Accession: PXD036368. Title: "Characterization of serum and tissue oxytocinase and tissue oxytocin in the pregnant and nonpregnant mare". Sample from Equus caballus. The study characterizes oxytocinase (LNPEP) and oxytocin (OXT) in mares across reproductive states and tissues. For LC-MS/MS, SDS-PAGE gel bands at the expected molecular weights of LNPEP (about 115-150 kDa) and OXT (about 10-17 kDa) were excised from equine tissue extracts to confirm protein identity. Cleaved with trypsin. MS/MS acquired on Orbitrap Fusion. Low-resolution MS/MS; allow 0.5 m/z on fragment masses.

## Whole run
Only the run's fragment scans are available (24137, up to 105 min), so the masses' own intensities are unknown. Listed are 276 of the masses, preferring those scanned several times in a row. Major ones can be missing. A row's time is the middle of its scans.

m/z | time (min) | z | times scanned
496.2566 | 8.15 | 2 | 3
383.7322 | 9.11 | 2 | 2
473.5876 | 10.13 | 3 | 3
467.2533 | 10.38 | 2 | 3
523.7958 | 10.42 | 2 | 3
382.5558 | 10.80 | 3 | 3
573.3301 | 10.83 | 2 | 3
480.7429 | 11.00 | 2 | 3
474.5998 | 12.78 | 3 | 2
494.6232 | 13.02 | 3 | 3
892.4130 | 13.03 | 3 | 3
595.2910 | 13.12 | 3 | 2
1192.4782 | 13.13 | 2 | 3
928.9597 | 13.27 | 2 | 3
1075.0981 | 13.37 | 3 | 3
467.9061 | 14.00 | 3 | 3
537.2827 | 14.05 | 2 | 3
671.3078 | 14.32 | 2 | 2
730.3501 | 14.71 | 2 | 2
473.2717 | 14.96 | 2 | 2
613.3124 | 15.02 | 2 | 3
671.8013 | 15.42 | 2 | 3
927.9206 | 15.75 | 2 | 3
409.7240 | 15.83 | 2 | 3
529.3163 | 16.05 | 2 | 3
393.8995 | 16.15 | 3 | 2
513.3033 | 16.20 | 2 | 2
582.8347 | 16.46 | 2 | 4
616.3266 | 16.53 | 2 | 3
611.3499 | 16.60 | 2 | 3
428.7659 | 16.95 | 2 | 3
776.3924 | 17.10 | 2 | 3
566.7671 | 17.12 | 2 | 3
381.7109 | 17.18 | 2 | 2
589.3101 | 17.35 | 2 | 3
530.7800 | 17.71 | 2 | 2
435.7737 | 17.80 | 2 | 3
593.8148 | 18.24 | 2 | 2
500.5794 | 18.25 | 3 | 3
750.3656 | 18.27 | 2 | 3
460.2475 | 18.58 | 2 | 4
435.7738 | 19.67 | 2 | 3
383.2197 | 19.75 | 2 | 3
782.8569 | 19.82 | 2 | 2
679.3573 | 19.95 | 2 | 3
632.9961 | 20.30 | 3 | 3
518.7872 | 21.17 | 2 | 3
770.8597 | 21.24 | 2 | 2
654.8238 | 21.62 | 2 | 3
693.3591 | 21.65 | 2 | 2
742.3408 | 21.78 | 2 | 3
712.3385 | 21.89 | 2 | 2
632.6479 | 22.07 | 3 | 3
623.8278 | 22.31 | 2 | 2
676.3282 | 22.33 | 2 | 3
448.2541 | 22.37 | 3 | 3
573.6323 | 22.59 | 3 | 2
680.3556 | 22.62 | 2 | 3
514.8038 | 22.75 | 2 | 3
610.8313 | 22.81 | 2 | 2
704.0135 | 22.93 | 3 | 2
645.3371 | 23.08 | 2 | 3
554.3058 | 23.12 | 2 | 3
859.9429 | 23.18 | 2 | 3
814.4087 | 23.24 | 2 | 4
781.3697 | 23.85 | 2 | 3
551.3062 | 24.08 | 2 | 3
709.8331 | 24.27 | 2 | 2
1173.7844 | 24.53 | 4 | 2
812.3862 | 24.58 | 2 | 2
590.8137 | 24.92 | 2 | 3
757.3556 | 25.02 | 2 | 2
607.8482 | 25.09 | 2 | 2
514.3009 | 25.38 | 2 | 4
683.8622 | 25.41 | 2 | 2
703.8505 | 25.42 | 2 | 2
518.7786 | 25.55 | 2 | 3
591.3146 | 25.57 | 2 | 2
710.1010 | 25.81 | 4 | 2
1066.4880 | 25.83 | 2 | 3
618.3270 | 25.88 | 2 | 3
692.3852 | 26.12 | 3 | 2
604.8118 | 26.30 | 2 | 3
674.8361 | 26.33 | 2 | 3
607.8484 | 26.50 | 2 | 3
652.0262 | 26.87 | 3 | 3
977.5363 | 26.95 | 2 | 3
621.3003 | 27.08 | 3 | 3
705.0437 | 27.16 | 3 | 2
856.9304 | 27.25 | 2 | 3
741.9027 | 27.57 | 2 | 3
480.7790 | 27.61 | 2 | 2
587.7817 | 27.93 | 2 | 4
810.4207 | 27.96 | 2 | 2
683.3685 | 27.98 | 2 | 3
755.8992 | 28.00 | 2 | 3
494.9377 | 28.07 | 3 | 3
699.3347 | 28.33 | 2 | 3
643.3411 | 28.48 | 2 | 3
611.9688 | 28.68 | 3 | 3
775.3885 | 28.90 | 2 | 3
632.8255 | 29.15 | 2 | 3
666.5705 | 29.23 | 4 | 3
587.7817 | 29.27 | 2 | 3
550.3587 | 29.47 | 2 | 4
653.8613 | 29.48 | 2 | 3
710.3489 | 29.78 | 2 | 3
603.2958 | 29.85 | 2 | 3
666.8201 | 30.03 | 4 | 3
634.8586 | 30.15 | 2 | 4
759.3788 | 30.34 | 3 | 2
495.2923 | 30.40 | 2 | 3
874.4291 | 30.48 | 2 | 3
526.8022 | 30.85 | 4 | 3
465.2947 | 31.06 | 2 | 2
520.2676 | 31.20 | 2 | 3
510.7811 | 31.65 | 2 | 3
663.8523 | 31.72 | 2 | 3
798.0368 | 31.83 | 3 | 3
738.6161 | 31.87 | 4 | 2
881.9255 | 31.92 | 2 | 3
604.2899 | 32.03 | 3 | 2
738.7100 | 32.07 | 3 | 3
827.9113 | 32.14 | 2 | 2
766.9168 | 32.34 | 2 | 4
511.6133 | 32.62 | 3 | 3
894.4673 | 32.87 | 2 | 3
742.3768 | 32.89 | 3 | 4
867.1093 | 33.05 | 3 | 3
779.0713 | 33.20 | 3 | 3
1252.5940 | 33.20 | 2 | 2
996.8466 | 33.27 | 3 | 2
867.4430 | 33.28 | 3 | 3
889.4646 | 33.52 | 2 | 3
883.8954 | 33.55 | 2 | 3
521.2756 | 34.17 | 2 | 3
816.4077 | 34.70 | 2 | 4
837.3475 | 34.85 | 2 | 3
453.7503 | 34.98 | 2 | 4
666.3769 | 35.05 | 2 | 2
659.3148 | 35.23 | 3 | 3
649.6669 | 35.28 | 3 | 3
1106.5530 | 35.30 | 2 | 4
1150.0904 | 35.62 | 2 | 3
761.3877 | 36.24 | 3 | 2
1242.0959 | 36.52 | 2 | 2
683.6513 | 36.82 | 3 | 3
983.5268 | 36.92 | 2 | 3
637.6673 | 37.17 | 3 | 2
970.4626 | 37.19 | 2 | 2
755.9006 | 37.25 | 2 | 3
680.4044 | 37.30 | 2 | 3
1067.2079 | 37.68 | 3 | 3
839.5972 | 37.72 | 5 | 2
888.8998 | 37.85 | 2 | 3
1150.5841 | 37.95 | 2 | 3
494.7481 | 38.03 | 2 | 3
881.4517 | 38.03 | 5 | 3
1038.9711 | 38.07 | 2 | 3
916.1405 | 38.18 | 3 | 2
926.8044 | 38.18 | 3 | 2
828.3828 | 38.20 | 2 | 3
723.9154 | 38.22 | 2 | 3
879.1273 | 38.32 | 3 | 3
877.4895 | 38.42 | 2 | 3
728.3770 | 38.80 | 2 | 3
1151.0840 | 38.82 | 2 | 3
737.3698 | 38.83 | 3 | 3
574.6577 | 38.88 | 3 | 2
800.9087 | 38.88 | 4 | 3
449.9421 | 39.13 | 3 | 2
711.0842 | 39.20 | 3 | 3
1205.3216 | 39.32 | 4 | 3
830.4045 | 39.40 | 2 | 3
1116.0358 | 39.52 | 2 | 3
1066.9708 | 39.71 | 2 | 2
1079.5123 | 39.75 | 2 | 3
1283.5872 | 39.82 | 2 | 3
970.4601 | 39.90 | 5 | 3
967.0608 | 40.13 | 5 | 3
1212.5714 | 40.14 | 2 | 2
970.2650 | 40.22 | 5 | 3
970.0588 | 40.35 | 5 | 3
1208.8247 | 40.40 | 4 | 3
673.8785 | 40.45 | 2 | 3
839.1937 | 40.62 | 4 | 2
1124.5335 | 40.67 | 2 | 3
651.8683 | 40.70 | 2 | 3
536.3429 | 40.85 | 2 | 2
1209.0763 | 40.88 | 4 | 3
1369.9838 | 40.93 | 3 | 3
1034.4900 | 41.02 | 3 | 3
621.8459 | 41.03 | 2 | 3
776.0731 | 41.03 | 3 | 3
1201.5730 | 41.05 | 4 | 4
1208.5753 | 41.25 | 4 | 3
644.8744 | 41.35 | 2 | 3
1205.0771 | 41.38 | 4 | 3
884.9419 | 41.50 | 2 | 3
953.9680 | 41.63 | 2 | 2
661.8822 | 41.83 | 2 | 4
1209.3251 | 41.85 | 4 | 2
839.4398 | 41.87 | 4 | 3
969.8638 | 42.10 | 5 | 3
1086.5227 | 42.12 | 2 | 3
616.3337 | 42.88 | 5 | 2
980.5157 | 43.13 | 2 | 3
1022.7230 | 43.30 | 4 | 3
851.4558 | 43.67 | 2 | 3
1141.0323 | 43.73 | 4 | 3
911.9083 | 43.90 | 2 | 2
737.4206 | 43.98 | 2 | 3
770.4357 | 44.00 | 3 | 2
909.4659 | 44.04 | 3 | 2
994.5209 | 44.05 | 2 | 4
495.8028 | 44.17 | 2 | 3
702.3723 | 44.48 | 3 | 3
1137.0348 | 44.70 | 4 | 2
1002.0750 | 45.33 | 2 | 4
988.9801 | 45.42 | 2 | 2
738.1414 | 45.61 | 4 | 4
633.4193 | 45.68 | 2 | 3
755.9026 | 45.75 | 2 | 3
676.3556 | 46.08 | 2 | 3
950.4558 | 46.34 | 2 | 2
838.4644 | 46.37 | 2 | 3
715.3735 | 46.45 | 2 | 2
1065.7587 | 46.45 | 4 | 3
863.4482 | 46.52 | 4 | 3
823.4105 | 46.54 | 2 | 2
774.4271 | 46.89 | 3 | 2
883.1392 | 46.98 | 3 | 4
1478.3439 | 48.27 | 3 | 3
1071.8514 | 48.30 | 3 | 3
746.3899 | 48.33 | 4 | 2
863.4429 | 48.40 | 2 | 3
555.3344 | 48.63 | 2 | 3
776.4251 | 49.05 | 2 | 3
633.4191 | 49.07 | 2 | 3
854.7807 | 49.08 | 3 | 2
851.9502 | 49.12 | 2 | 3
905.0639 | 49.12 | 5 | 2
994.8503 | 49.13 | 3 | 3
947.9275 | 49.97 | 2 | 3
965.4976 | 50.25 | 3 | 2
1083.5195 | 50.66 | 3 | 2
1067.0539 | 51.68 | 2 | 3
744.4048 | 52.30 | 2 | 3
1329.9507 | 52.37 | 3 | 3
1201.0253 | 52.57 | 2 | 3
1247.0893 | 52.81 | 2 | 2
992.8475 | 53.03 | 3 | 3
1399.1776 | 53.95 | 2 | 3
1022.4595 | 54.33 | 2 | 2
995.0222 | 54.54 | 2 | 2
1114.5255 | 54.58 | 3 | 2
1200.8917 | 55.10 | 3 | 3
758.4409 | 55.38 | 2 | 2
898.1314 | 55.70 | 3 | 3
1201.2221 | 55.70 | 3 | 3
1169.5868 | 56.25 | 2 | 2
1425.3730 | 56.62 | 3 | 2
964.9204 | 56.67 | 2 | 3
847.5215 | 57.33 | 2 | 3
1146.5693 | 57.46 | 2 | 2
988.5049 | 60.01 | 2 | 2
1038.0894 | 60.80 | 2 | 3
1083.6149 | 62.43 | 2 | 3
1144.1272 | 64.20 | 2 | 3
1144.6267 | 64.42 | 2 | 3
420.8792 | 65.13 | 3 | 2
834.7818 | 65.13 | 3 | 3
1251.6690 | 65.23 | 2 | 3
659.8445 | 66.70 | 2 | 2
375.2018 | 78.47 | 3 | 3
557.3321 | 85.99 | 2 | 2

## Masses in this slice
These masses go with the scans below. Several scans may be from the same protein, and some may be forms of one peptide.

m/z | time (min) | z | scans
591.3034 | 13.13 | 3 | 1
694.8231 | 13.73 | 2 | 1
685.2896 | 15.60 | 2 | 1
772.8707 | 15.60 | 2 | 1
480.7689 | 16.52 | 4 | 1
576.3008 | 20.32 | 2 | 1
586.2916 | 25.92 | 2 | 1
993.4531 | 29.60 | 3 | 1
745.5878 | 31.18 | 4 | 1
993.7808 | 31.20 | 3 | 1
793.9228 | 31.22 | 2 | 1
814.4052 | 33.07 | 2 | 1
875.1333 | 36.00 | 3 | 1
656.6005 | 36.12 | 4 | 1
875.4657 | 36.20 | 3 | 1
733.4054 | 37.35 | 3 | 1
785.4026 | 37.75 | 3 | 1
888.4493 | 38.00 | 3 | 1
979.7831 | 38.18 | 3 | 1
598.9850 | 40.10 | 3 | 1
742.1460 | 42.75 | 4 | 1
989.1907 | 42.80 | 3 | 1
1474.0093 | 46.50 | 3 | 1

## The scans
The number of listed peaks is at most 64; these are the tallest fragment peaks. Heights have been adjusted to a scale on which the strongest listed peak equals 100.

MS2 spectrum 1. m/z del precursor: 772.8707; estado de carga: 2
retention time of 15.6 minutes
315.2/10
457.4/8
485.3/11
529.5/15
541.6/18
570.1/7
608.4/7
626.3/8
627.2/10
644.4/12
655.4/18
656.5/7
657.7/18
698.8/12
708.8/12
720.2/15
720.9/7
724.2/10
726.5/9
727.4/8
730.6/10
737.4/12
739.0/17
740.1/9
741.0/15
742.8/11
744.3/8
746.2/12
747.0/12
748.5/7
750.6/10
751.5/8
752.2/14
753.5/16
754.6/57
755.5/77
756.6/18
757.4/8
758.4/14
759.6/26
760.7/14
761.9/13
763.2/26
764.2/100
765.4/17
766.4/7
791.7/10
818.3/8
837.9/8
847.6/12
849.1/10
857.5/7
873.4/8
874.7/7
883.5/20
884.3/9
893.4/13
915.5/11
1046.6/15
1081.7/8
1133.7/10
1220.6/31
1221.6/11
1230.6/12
Assignments: 315.2 is y3 | 655.4 is y6 | 883.5 is y9 | 1046.6 is y10 | 1133.7 is y11 | 1220.6 is y12 | 744.3 is y15^2+ | 1230.6 is b13 | 644.4 is b7-18 | 758.4 is b9-18 | 873.4 is b10-17 | 748.5 is a9 | 764.2 is precursor-18^2+ | 656.5 is y6 isotope | 884.3 is y9 isotope | 1221.6 is y12 isotope
Rank 1: GPGISSYGGNPQDAPK - good
Protein: apyrase (ENTPD3, F6RBQ4)

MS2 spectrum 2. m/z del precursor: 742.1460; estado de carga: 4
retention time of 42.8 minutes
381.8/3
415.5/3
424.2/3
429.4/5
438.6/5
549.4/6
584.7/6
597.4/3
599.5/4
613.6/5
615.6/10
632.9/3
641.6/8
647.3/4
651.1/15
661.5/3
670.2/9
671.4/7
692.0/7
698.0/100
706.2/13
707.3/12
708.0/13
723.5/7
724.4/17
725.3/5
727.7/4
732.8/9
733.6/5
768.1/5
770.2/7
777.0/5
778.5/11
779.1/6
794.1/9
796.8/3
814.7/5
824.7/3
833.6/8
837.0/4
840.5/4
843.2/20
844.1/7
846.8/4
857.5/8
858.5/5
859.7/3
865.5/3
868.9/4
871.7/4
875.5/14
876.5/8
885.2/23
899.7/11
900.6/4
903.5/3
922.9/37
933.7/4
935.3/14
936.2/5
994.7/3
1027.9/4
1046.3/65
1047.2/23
Assignments: 615.6 is y11^2+ | 651.1 is y12^2+ | 778.5 is y15^2+ | 843.2 is y16^2+ | 899.7 is y17^2+ | 935.3 is y18^2+ | 885.2 is y26^3+ | 922.9 is y27^3+ | 706.2 is b14^2+ | 833.6 is b17^2+ | 732.8 is b15-18^2+ or b15-17^2+
Rank 1: AEIDGLKGQNAALEAAIADAEQRGELAIK - firm
Protein: Keratin, type II cytoskeletal 8 (KRT8, F6WKL7) (or a close relative)

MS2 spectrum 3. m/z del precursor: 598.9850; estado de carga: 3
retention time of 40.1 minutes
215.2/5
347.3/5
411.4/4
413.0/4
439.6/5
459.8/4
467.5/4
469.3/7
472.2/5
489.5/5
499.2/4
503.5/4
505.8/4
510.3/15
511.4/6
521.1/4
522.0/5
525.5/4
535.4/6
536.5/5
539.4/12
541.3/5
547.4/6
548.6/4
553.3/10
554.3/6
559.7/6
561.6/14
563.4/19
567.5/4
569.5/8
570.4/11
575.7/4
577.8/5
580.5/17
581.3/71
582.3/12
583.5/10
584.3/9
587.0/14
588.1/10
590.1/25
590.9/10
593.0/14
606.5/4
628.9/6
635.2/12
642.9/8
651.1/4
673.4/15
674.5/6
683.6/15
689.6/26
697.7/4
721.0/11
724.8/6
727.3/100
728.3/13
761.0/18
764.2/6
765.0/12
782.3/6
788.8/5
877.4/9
Assignments: 347.3 is y3 | 510.3 is y4 | 673.4 is y5 | 877.4 is y7 | 561.6 is b11^2+ | 642.9 is b12^2+ | 539.4 is y9-18^2+ | 593.0 is precursor-18^3+ | 674.5 is y5 isotope
Rank 1: VKGPFVAFAGFYYTAR with an M+1 precursor - tentative
Protein: apyrase (ENTPD3, F6RBQ4), if the peptide is right

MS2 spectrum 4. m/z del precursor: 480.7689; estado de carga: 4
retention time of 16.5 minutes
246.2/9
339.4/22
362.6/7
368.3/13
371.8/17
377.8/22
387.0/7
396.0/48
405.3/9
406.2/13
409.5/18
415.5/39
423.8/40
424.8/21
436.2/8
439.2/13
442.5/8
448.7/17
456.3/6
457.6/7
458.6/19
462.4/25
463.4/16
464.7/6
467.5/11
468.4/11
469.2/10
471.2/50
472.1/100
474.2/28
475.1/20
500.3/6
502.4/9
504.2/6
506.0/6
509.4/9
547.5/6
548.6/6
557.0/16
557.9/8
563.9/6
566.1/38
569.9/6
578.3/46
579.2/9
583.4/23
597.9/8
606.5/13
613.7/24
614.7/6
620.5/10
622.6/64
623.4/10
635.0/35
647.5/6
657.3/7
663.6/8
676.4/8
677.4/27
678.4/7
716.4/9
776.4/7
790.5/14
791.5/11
Assignments: 406.2 is y4 | 578.3 is y6 | 677.4 is y7 | 339.4 is y7^2+ | 396.0 is y8^2+ | 657.3 is y13^2+ | 509.4 is b9^2+ | 566.1 is b10^2+ | 622.6 is b11^2+ | 415.5 is b11^3+ | 557.0 is b10-18^2+ | 790.5 is y8 or y15^2+ | 579.2 is y6 isotope | 678.4 is y7 isotope
Rank 1: KVLEHTAHTLLVGDSATK - firm
Protein: N(4)-(Beta-N-acetylglucosaminyl)-L-asparaginase (AGA, A0A5F5PLI4)

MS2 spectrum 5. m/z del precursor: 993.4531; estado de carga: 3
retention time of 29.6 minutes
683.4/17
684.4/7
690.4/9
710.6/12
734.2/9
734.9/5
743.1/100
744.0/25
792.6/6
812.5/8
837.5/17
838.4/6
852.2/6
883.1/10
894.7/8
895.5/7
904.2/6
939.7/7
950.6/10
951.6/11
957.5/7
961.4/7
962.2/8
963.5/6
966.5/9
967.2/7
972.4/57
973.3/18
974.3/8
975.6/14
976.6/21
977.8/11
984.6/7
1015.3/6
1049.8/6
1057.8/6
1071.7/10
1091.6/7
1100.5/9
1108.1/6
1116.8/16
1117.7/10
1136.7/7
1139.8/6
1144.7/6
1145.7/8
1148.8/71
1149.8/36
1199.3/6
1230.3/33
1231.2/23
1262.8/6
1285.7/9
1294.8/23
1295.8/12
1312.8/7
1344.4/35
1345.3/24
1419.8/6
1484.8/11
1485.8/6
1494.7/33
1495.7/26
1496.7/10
Assignments: 690.4 is y5 | 837.5 is y6 | 950.6 is y7 | 1144.7 is y9 | 1484.8 is y12 | 743.1 is y12^2+ | 894.7 is y15^2+ | 1049.8 is y17^2+ | 1100.5 is y18^2+ | 1148.8 is y19^2+ | 1230.3 is y20^2+ | 1294.8 is y21^2+ | 1344.4 is y22^2+ | 683.4 is b5 | 1494.7 is b12 | 1015.3 is b17^2+ | 1071.7 is b18^2+ | 1285.7 is y21-18^2+ | 684.4 is b5 isotope | 838.4 is y6 isotope | 1485.8 is y12 isotope | 1495.7 is b12 isotope
Rank 1: YKVEYPTM[Oxidation]YSTDPENGHLFNC[Carbamidomethyl]IQR - firm
Protein: Glutathione S-transferase 3, mitochondrial (MGST3, F6Z037)

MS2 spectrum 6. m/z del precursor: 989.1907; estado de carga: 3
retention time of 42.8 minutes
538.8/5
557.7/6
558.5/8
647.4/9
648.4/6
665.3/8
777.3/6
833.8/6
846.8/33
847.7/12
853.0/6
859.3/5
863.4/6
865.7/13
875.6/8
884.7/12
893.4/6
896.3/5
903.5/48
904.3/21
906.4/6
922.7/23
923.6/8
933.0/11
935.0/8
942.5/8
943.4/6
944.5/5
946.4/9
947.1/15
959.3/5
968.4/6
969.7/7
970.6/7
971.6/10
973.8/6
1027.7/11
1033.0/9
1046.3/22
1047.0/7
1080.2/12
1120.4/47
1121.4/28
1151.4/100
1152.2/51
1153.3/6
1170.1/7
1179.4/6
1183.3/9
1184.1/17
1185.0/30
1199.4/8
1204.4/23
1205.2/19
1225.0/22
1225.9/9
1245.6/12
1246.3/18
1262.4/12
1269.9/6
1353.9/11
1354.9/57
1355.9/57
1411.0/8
Assignments: 557.7 is y10^2+ | 935.0 is y18^2+ | 970.6 is y19^2+ | 647.4 is y19^3+ | 1027.7 is y20^2+ | 1120.4 is y22^2+ | 1184.1 is y23^2+ | 846.8 is y25^3+ | 922.7 is y27^3+ | 1353.9 is b27^2+
Rank 1: AEIDGLKGQNAALEAAIADAEQRGELAIK - good
Protein: Keratin, type II cytoskeletal 8 (KRT8, F6WKL7) (or a close relative)

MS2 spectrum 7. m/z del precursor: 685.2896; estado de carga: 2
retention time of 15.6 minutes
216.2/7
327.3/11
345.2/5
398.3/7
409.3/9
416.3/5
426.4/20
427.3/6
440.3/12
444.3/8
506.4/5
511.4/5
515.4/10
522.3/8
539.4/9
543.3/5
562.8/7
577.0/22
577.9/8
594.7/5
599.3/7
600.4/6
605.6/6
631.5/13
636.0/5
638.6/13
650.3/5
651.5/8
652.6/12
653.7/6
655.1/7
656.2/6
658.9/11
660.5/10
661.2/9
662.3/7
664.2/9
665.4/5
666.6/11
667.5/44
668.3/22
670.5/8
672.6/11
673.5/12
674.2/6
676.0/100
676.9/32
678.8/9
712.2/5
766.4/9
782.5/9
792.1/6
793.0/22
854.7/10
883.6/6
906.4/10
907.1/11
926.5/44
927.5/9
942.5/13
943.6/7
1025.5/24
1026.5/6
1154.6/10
Assignments: 409.3 is y3 | 522.3 is y4 | 651.5 is y5 | 766.4 is y6 | 926.5 is y7 | 1025.5 is y8 | 1154.6 is y9 | 216.2 is b2 | 345.2 is b3 | 444.3 is b4 | 327.3 is b3-18 | 426.4 is b4-18 | 416.3 is a4 | 676.0 is precursor-18^2+ | 927.5 is y7 isotope | 1026.5 is y8 isotope
Rank 1: NTEVC[Carbamidomethyl]DELM[Oxidation]SR - firm
Protein: 5-aminolevulinate synthase, non-specific, mitochondrial (ALAS1, F7C6J5)

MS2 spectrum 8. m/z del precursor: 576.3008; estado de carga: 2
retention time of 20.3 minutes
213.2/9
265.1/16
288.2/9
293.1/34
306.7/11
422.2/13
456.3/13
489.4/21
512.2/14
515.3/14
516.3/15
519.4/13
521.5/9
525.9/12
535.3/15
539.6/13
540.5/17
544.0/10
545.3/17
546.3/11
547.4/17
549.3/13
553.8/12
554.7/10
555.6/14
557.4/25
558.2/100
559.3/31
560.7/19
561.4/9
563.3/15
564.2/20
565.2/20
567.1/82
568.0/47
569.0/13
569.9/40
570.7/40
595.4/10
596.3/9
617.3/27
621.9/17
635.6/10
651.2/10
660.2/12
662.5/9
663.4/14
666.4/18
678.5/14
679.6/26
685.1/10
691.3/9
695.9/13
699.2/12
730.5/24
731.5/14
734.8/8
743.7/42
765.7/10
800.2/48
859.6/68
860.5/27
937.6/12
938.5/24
Assignments: 489.4 is y5 | 617.3 is y6 | 730.5 is y7 | 859.6 is y8 | 293.1 is b2 | 422.2 is b3 | 535.3 is b4 | 663.4 is b5 | 265.1 is a2 | 567.1 is precursor-18^2+ | 731.5 is y7 isotope
Rank 1: YEELQTLAGK - good
Protein: Keratin, type II cytoskeletal 8 (KRT8, F6WKL7) (or a close relative)

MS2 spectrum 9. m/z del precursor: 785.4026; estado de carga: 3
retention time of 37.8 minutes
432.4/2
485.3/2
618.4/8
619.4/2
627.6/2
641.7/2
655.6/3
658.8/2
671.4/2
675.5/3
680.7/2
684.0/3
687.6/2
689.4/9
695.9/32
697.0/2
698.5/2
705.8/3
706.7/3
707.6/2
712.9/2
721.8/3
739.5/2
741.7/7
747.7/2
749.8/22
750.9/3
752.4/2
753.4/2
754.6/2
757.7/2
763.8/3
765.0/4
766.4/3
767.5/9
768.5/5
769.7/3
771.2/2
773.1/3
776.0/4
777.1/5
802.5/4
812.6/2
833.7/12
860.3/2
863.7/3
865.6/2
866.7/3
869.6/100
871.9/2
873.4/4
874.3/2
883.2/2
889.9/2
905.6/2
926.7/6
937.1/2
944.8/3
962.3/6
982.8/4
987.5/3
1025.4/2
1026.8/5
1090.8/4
Assignments: 432.4 is y3 | 618.4 is y5 | 689.4 is y6 | 802.5 is y7 | 833.7 is b17^2+ | 962.3 is b20^2+ | 767.5 is b8-17 | 619.4 is y5 isotope | 768.5 is b8-17 isotope
Rank 1: AEIDGLKGQNAALEAAIADAEQR - firm
Protein: Keratin, type II cytoskeletal 8 (KRT8, F6WKL7) (or a close relative)

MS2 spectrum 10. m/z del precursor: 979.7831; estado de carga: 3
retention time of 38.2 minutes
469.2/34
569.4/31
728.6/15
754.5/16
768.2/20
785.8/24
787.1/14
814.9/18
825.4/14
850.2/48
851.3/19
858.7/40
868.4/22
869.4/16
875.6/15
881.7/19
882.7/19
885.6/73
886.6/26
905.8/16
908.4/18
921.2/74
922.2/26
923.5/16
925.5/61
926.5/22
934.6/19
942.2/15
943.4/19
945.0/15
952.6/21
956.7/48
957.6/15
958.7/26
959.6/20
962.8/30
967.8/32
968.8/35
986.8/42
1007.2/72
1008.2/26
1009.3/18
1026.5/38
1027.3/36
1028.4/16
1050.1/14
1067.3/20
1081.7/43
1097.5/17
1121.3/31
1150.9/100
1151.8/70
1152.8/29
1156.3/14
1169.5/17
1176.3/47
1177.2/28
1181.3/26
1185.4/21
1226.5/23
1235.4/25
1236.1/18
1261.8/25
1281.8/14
Assignments: 469.2 is y3 | 754.5 is y6 | 868.4 is y7 | 925.5 is y8 | 1026.5 is y9 | 1097.5 is y10 | 1185.4 is y25^2+ | 569.4 is b6 | 850.2 is b19^2+ | 885.6 is b20^2+ | 921.2 is b21^2+ | 956.7 is b22^2+ | 1007.2 is b23^2+ | 1121.3 is b26^2+ | 1235.4 is b28^2+ | 908.4 is y8-17 | 1169.5 is b27-18^2+ | 926.5 is y8 isotope
Rank 1: VGDSPIPGAGAYAEDAVGAAAATGNGDIM[Oxidation]M[Oxidation]R - good
Protein: N(4)-(Beta-N-acetylglucosaminyl)-L-asparaginase (AGA, A0A5F5PLI4)

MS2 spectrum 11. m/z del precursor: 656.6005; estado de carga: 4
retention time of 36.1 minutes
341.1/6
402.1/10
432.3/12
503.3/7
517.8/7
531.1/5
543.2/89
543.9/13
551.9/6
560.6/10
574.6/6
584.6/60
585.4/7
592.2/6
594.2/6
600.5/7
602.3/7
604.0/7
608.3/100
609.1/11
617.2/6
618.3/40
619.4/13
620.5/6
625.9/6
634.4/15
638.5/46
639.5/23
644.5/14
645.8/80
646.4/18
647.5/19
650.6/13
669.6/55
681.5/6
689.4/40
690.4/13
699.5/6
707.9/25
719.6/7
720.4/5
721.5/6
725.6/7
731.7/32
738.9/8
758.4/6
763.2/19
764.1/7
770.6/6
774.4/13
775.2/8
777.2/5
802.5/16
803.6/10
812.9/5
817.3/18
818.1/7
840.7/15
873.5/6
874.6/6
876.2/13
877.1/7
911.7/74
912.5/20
Relative to scan 9, the neutral mass is about 269.19 Da heavier. Shared peaks include that scan's y3, y5, y6 and y7.
Assignments: 432.3 is y3 | 503.3 is y4 | 618.3 is y5 | 689.4 is y6 | 802.5 is y7 | 873.5 is y8 | 719.6 is b14^2+ | 840.7 is b16^2+ | 876.2 is b17^2+ | 584.6 is b17^3+ | 911.7 is b18^2+ | 608.3 is b18^3+ | 645.8 is b19^3+ | 669.6 is b20^3+ | 707.9 is b21^3+ | 731.7 is b22^3+ | 817.3 is b24^3+ | 619.4 is y5 isotope | 690.4 is y6 isotope | 803.6 is y7 isotope
Rank 1: LRAEIDGLKGQNAALEAAIADAEQR - firm
Protein: Keratin, type II cytoskeletal 8 (KRT8, F6WKL7) (or a close relative)

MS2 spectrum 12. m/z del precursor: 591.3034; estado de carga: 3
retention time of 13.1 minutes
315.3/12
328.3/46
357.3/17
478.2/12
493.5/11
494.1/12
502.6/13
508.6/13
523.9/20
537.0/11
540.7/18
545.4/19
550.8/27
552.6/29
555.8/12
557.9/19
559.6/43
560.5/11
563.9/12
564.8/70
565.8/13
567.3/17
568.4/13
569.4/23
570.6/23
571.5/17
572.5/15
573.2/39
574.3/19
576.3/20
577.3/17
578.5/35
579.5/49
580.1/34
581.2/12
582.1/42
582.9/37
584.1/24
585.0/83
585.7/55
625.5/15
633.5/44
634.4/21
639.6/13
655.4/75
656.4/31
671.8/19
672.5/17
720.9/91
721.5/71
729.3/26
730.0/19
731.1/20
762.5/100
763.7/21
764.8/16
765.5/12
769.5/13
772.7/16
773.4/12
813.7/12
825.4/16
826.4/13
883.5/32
Relative to scan 1, this peptide measures about 227.16 Da heavier. Shared peaks include that scan's y3, y6 and y9.
Assignments: 315.3 is y3 | 655.4 is y6 | 328.3 is y6^2+ | 769.5 is y7 | 883.5 is y9 | 523.9 is y10^2+ | 567.3 is y11^2+ | 639.6 is b7 | 502.6 is b11^2+ | 559.6 is b12^2+ | 729.3 is b15^2+ | 813.7 is b17^2+ | 585.7 is precursor-18^3+ | 656.4 is y6 isotope
Rank 1: VKGPGISSYGGNPQDAPK - firm
Protein: apyrase (ENTPD3, F6RBQ4)

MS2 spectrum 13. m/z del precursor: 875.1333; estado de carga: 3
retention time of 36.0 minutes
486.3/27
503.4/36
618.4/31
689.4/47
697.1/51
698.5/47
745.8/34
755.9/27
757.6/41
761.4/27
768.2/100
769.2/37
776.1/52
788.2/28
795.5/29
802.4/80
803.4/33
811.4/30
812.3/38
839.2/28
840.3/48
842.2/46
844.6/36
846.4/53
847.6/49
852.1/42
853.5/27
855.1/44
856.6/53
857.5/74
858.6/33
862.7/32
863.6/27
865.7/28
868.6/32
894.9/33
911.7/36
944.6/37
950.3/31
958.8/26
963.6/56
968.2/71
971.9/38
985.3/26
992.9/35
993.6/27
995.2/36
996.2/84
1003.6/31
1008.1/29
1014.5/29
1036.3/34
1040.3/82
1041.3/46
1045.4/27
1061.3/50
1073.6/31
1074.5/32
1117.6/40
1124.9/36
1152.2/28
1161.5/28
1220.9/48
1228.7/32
The same neutral mass as scan 11, in a different charge state and at about the same time. Recurring here: scan 11's b18^2+, y4, y5, y6 and y7.
Assignments: 503.4 is y4 | 618.4 is y5 | 689.4 is y6 | 802.4 is y7 | 944.6 is y9 | 1073.6 is y10 | 963.6 is y19^2+ | 698.5 is b6 | 868.6 is b8 | 776.1 is b15^2+ | 911.7 is b18^2+ | 968.2 is b19^2+ | 1003.6 is b20^2+ | 1061.3 is b21^2+ | 1161.5 is b23^2+ | 486.3 is y4-17 | 1152.2 is b23-18^2+ | 803.4 is y7 isotope
Rank 1: LRAEIDGLKGQNAALEAAIADAEQR - good
Protein: Keratin, type II cytoskeletal 8 (KRT8, F6WKL7) (or a close relative)

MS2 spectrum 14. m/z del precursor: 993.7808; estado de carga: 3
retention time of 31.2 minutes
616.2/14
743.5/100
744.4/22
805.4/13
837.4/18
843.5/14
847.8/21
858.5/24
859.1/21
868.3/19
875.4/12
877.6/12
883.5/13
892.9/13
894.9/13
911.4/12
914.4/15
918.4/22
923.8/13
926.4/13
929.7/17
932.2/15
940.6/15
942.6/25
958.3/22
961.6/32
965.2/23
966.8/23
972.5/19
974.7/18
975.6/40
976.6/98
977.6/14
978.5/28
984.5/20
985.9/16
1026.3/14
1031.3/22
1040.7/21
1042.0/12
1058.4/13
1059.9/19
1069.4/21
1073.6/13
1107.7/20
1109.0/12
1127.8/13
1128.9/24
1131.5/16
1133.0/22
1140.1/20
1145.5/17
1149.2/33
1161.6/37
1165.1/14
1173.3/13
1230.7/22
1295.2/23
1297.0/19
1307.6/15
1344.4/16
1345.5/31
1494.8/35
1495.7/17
Assignments: 837.4 is y6 | 743.5 is y12^2+ | 894.9 is y15^2+ | 976.6 is y16^2+ | 1149.2 is y19^2+ | 1230.7 is y20^2+ | 1295.2 is y21^2+ | 1494.8 is b12 | 918.4 is b15^2+ | 1145.5 is b19^2+ | 1495.7 is b12 isotope
Rank 1: YKVEYPTM[Oxidation]YSTDPEN[Deamidated]GHLFNC[Carbamidomethyl]IQR - tentative or YKVEYP[Oxidation]TMYSTDPEN[Deamidated]GHLFNC[Carbamidomethyl]IQR - speculative
The doubt is over which residue is modified.
Protein: Glutathione S-transferase 3, mitochondrial (MGST3, F6Z037), if the peptide is right

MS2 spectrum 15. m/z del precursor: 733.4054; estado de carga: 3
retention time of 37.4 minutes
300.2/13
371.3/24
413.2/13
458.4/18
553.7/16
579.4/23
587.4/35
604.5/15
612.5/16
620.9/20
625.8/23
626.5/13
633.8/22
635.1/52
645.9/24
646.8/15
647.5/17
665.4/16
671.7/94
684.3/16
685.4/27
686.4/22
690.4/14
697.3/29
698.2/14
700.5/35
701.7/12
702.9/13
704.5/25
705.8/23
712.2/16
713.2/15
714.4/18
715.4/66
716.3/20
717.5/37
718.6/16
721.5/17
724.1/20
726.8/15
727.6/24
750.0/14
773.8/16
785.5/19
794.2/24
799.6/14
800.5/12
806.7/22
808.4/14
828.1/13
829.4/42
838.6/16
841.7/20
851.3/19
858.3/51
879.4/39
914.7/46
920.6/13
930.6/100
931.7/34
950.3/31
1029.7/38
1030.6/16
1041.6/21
Assignments: 458.4 is y4 | 587.4 is y5 | 700.5 is y6 | 829.4 is y7 | 930.6 is y8 | 1029.7 is y9 | 579.4 is y10^2+ | 794.2 is y14^2+ | 858.3 is y15^2+ | 914.7 is y16^2+ | 950.3 is y17^2+ | 671.7 is y18^3+ | 300.2 is b3 | 371.3 is b4 | 612.5 is b6 | 1041.6 is b10 | 635.1 is b12^2+ | 685.4 is b13^2+ | 750.0 is b14^2+ | 806.7 is b15^2+ | 920.6 is b17^2+ | 701.7 is y6 isotope | 931.7 is y8 isotope | 1030.6 is y9 isotope
Rank 1: GELAIKDAQDKVTELEVALR - firm
Protein: Keratin, type II cytoskeletal 8 (KRT8, F6WKL7) (or a close relative)

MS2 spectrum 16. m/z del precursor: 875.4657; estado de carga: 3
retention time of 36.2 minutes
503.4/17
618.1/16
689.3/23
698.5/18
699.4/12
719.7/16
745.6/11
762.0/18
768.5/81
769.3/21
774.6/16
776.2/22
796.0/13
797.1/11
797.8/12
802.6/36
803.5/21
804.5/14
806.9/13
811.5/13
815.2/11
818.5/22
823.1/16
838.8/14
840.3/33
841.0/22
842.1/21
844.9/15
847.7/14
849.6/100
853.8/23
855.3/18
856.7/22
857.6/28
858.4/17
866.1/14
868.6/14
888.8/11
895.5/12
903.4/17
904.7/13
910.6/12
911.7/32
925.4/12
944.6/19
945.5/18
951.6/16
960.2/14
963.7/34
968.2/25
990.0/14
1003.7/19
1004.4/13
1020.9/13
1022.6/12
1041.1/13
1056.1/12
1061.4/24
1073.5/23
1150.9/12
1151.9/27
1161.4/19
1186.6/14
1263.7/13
Assignments: 503.4 is y4 | 689.3 is y6 | 802.6 is y7 | 944.6 is y9 | 1073.5 is y10 | 1186.6 is y11 | 963.7 is y19^2+ | 698.5 is b6 | 868.6 is b8 | 719.7 is b14^2+ | 776.2 is b15^2+ | 840.3 is b16^2+ | 911.7 is b18^2+ | 968.2 is b19^2+ | 1003.7 is b20^2+ | 1061.4 is b21^2+ | 1161.4 is b23^2+ | 803.5 is y7 isotope
Rank 1: LRAEIDGLKGQNAALEAAIADAEQR with an M+1 precursor - good
Protein: Keratin, type II cytoskeletal 8 (KRT8, F6WKL7) (or a close relative)

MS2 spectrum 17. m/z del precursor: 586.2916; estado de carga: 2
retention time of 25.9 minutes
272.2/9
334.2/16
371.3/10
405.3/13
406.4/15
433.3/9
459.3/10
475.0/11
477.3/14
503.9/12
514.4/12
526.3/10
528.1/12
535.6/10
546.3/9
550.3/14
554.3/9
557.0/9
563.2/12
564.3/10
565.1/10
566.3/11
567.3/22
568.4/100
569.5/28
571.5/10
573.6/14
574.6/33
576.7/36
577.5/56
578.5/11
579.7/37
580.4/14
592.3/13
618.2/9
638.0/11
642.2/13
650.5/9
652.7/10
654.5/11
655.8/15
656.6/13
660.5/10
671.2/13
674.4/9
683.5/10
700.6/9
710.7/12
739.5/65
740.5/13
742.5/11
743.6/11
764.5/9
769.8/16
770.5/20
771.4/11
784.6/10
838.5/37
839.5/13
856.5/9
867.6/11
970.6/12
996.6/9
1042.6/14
Assignments: 406.4 is y4 | 477.3 is y5 | 592.3 is y6 | 739.5 is y7 | 838.5 is y8 | 334.2 is b3 | 433.3 is b4 | 405.3 is a4 | 577.5 is precursor-18^2+ | 740.5 is y7 isotope | 839.5 is y8 isotope
Rank 1: YGIVFDAGSSR - firm
Protein: apyrase (ENTPD3, F6RBQ4)

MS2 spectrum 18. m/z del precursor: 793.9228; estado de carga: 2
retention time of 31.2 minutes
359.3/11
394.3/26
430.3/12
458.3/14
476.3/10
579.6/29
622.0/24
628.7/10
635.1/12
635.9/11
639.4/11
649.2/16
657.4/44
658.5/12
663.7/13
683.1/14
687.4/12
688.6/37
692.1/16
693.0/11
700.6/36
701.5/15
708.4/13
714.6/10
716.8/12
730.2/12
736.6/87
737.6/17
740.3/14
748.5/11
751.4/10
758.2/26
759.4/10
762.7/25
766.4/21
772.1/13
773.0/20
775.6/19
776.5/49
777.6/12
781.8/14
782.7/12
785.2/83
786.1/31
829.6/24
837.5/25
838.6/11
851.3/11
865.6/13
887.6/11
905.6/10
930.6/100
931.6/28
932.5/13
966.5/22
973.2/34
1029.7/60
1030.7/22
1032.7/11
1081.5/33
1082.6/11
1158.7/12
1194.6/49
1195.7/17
Relative to scan 15, the neutral mass is about 611.36 Da lighter. Recurring here: scan 15's y4, y6, y7, y8, y9 and y10^2+. Shifted by that mass: scan 15's b10 to 430.3 (b4 here).
Assignments: 359.3 is y3 | 458.3 is y4 | 700.6 is y6 | 829.6 is y7 | 930.6 is y8 | 1029.7 is y9 | 579.6 is y10^2+ | 736.6 is y13^2+ | 430.3 is b4 | 657.4 is b6 | 887.6 is b8 | 639.4 is b6-18 | 740.3 is b7-18 | 785.2 is precursor-18^2+ | 658.5 is b6 isotope | 701.5 is y6 isotope | 931.6 is y8 isotope | 1030.7 is y9 isotope
Rank 1: DAQDKVTELEVALR - firm
Protein: Keratin, type II cytoskeletal 8 (KRT8, F6WKL7) (or a close relative)

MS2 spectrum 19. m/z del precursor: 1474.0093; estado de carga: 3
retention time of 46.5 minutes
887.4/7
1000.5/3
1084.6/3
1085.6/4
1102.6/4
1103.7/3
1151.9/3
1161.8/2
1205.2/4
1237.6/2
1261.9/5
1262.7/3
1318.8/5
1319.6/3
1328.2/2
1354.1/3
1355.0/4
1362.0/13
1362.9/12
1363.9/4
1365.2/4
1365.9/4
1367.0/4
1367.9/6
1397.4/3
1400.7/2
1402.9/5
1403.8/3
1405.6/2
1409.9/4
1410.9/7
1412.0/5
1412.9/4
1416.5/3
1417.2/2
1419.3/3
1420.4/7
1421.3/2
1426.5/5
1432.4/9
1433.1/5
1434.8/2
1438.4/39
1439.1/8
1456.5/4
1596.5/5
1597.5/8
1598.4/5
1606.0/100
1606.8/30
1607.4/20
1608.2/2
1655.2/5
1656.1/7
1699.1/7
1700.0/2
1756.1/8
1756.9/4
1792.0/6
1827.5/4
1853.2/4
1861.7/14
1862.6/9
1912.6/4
Assignments: -
Rank 1: none found

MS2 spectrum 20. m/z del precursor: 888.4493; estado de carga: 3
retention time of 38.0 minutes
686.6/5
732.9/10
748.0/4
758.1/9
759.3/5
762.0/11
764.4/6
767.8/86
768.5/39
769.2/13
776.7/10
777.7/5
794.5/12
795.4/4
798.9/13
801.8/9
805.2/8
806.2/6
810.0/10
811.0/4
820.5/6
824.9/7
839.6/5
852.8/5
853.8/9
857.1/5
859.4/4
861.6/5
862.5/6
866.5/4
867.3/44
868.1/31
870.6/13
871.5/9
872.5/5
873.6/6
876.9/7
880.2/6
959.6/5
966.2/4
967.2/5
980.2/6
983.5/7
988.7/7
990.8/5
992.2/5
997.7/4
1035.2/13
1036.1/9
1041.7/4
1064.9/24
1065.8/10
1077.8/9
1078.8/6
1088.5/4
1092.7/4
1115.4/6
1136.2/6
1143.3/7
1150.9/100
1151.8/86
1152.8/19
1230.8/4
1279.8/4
Assignments: 988.7 is y9
Rank 1: SRLEAEFM[Oxidation]YQIKYEELQTLAGK - good
Protein: Keratin, type II cytoskeletal 8 (KRT8, F6WKL7) (or a close relative)

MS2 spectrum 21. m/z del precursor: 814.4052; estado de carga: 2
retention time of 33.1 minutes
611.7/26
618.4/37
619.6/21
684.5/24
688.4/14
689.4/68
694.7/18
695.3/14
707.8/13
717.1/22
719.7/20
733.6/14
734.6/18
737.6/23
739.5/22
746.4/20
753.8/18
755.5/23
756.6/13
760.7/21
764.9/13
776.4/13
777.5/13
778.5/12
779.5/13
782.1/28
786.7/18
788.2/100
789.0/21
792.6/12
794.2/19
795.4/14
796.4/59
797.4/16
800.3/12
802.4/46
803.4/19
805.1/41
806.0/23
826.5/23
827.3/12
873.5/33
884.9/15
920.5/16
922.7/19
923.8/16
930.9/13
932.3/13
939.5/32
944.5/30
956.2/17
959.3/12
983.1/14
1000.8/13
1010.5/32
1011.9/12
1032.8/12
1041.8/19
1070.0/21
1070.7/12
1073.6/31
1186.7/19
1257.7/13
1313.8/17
Compared with scan 9, the neutral mass is about 726.39 Da lighter. The peaks in common include scan 9's y5, y6 and y7.
Assignments: 618.4 is y5 | 689.4 is y6 | 802.4 is y7 | 873.5 is y8 | 944.5 is y9 | 1073.6 is y10 | 1186.7 is y11 | 1257.7 is y12 | 684.5 is b7 | 755.5 is b8 | 826.5 is b9 | 939.5 is b10 | 1010.5 is b11 | 805.1 is precursor-18^2+ | 756.6 is b8 isotope | 803.4 is y7 isotope
Rank 1: GQNAALEAAIADAEQR - firm
Protein: Keratin, type II cytoskeletal 8 (KRT8, F6WKL7) (or a close relative)

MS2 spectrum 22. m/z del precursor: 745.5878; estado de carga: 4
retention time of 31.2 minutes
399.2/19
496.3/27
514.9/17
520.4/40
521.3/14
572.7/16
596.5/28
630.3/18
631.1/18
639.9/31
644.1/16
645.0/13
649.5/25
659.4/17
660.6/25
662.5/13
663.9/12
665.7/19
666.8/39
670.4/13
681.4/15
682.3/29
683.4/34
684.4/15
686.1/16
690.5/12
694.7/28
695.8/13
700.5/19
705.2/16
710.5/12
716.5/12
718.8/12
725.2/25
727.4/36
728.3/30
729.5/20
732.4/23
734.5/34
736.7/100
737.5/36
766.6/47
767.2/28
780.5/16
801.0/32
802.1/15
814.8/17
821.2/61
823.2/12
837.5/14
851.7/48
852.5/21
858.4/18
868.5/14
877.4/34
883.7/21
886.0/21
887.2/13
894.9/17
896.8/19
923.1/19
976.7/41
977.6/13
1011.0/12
Compared with scan 5, this peptide measures about 0.98 Da heavier. The peaks in common include that scan's b5, y6 and y15^2+.
Assignments: 837.5 is y6 | 801.0 is y13^2+ | 851.7 is y14^2+ | 894.9 is y15^2+ | 976.7 is y16^2+ | 766.6 is y19^3+ | 520.4 is b4 | 683.4 is b5 | 780.5 is b6 | 514.9 is b8^2+ | 596.5 is b9^2+ | 639.9 is b10^2+ | 690.5 is y5 or b11^2+ | 521.3 is b4 isotope | 684.4 is b5 isotope
Rank 1: YKVEYPTM[Oxidation]YSTDPEN[Deamidated]GHLFNC[Carbamidomethyl]IQR - firm
Protein: Glutathione S-transferase 3, mitochondrial (MGST3, F6Z037)

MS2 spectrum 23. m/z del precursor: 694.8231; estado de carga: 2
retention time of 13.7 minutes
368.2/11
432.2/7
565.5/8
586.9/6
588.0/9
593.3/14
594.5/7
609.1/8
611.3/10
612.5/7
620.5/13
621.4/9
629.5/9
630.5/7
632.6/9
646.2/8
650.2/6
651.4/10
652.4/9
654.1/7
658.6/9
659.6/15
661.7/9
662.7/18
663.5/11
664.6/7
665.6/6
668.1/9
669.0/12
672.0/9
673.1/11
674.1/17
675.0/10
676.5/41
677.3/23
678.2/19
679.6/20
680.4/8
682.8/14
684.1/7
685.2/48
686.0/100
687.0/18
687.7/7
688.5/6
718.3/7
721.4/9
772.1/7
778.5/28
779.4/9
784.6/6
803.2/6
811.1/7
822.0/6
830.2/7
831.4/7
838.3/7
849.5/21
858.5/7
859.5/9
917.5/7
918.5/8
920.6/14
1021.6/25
Assignments: 620.5 is y6 | 721.4 is y7 | 778.5 is y8 | 849.5 is y9 | 920.6 is y10 | 1021.6 is y11 | 368.2 is b3 | 611.3 is b6 | 593.3 is b6-18 | 686.0 is precursor-18^2+ | 594.5 is b6-18 isotope | 779.4 is y8 isotope
Rank 1: M[Oxidation]GYTAAGTSTN[Deamidated]GLK - good
Protein: N(4)-(Beta-N-acetylglucosaminyl)-L-asparaginase (AGA, A0A5F5PLI4)

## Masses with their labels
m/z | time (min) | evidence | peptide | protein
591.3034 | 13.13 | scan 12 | VKGPGISSYGGNPQDAPK | ENTPD3
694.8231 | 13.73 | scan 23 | M[Oxidation]GYTAAGTSTN[Deamidated]GLK | AGA
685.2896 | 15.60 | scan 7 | NTEVC[Carbamidomethyl]DELM[Oxidation]SR | ALAS1
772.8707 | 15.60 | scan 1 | GPGISSYGGNPQDAPK | ENTPD3
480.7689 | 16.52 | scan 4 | KVLEHTAHTLLVGDSATK | AGA
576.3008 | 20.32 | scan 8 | YEELQTLAGK | KRT8 (or a close relative)
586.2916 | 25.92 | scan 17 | YGIVFDAGSSR | ENTPD3
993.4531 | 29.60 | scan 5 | YKVEYPTM[Oxidation]YSTDPENGHLFNC[Carbamidomethyl]IQR | MGST3
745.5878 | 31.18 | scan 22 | YKVEYPTM[Oxidation]YSTDPEN[Deamidated]GHLFNC[Carbamidomethyl]IQR | MGST3
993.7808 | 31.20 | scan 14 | YKVEYPTM[Oxidation]YSTDPEN[Deamidated]GHLFNC[Carbamidomethyl]IQR (only a guess) | MGST3, if the peptide is right
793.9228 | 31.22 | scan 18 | DAQDKVTELEVALR | KRT8 (or a close relative)
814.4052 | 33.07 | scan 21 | GQNAALEAAIADAEQR | KRT8 (or a close relative)
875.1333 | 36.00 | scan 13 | LRAEIDGLKGQNAALEAAIADAEQR | KRT8 (or a close relative)
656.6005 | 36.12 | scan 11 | LRAEIDGLKGQNAALEAAIADAEQR | KRT8 (or a close relative)
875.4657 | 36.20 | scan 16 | LRAEIDGLKGQNAALEAAIADAEQR with an M+1 precursor | KRT8 (or a close relative)
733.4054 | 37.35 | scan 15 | GELAIKDAQDKVTELEVALR | KRT8 (or a close relative)
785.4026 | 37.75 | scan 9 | AEIDGLKGQNAALEAAIADAEQR | KRT8 (or a close relative)
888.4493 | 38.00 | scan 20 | SRLEAEFM[Oxidation]YQIKYEELQTLAGK | KRT8 (or a close relative)
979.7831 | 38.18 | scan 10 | VGDSPIPGAGAYAEDAVGAAAATGNGDIM[Oxidation]M[Oxidation]R | AGA
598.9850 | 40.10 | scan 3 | VKGPFVAFAGFYYTAR with an M+1 precursor (uncertain) | ENTPD3, if the peptide is right
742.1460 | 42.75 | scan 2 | AEIDGLKGQNAALEAAIADAEQRGELAIK | KRT8 (or a close relative)
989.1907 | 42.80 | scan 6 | AEIDGLKGQNAALEAAIADAEQRGELAIK | KRT8 (or a close relative)
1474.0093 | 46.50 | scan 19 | unknown | -

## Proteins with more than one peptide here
- Scans 1, 12 and 17: 3 peptides of apyrase (ENTPD3, F6RBQ4). These scans cover residues 57-67 and 94-111 of its 528 residues. Scan 3 may belong here too.
- Scans 2, 6, 8, 9, 11, 13, 15, 16, 18, 20 and 21: 8 peptides of Keratin, type II cytoskeletal 8 (KRT8, F6WKL7). These scans cover residues 280-301 and 323-367 of its 492 residues.
- Scans 4, 10 and 23: 3 peptides of N(4)-(Beta-N-acetylglucosaminyl)-L-asparaginase (AGA, A0A5F5PLI4). These scans cover residues 117-134, 215-228 and 235-265 of its 346 residues.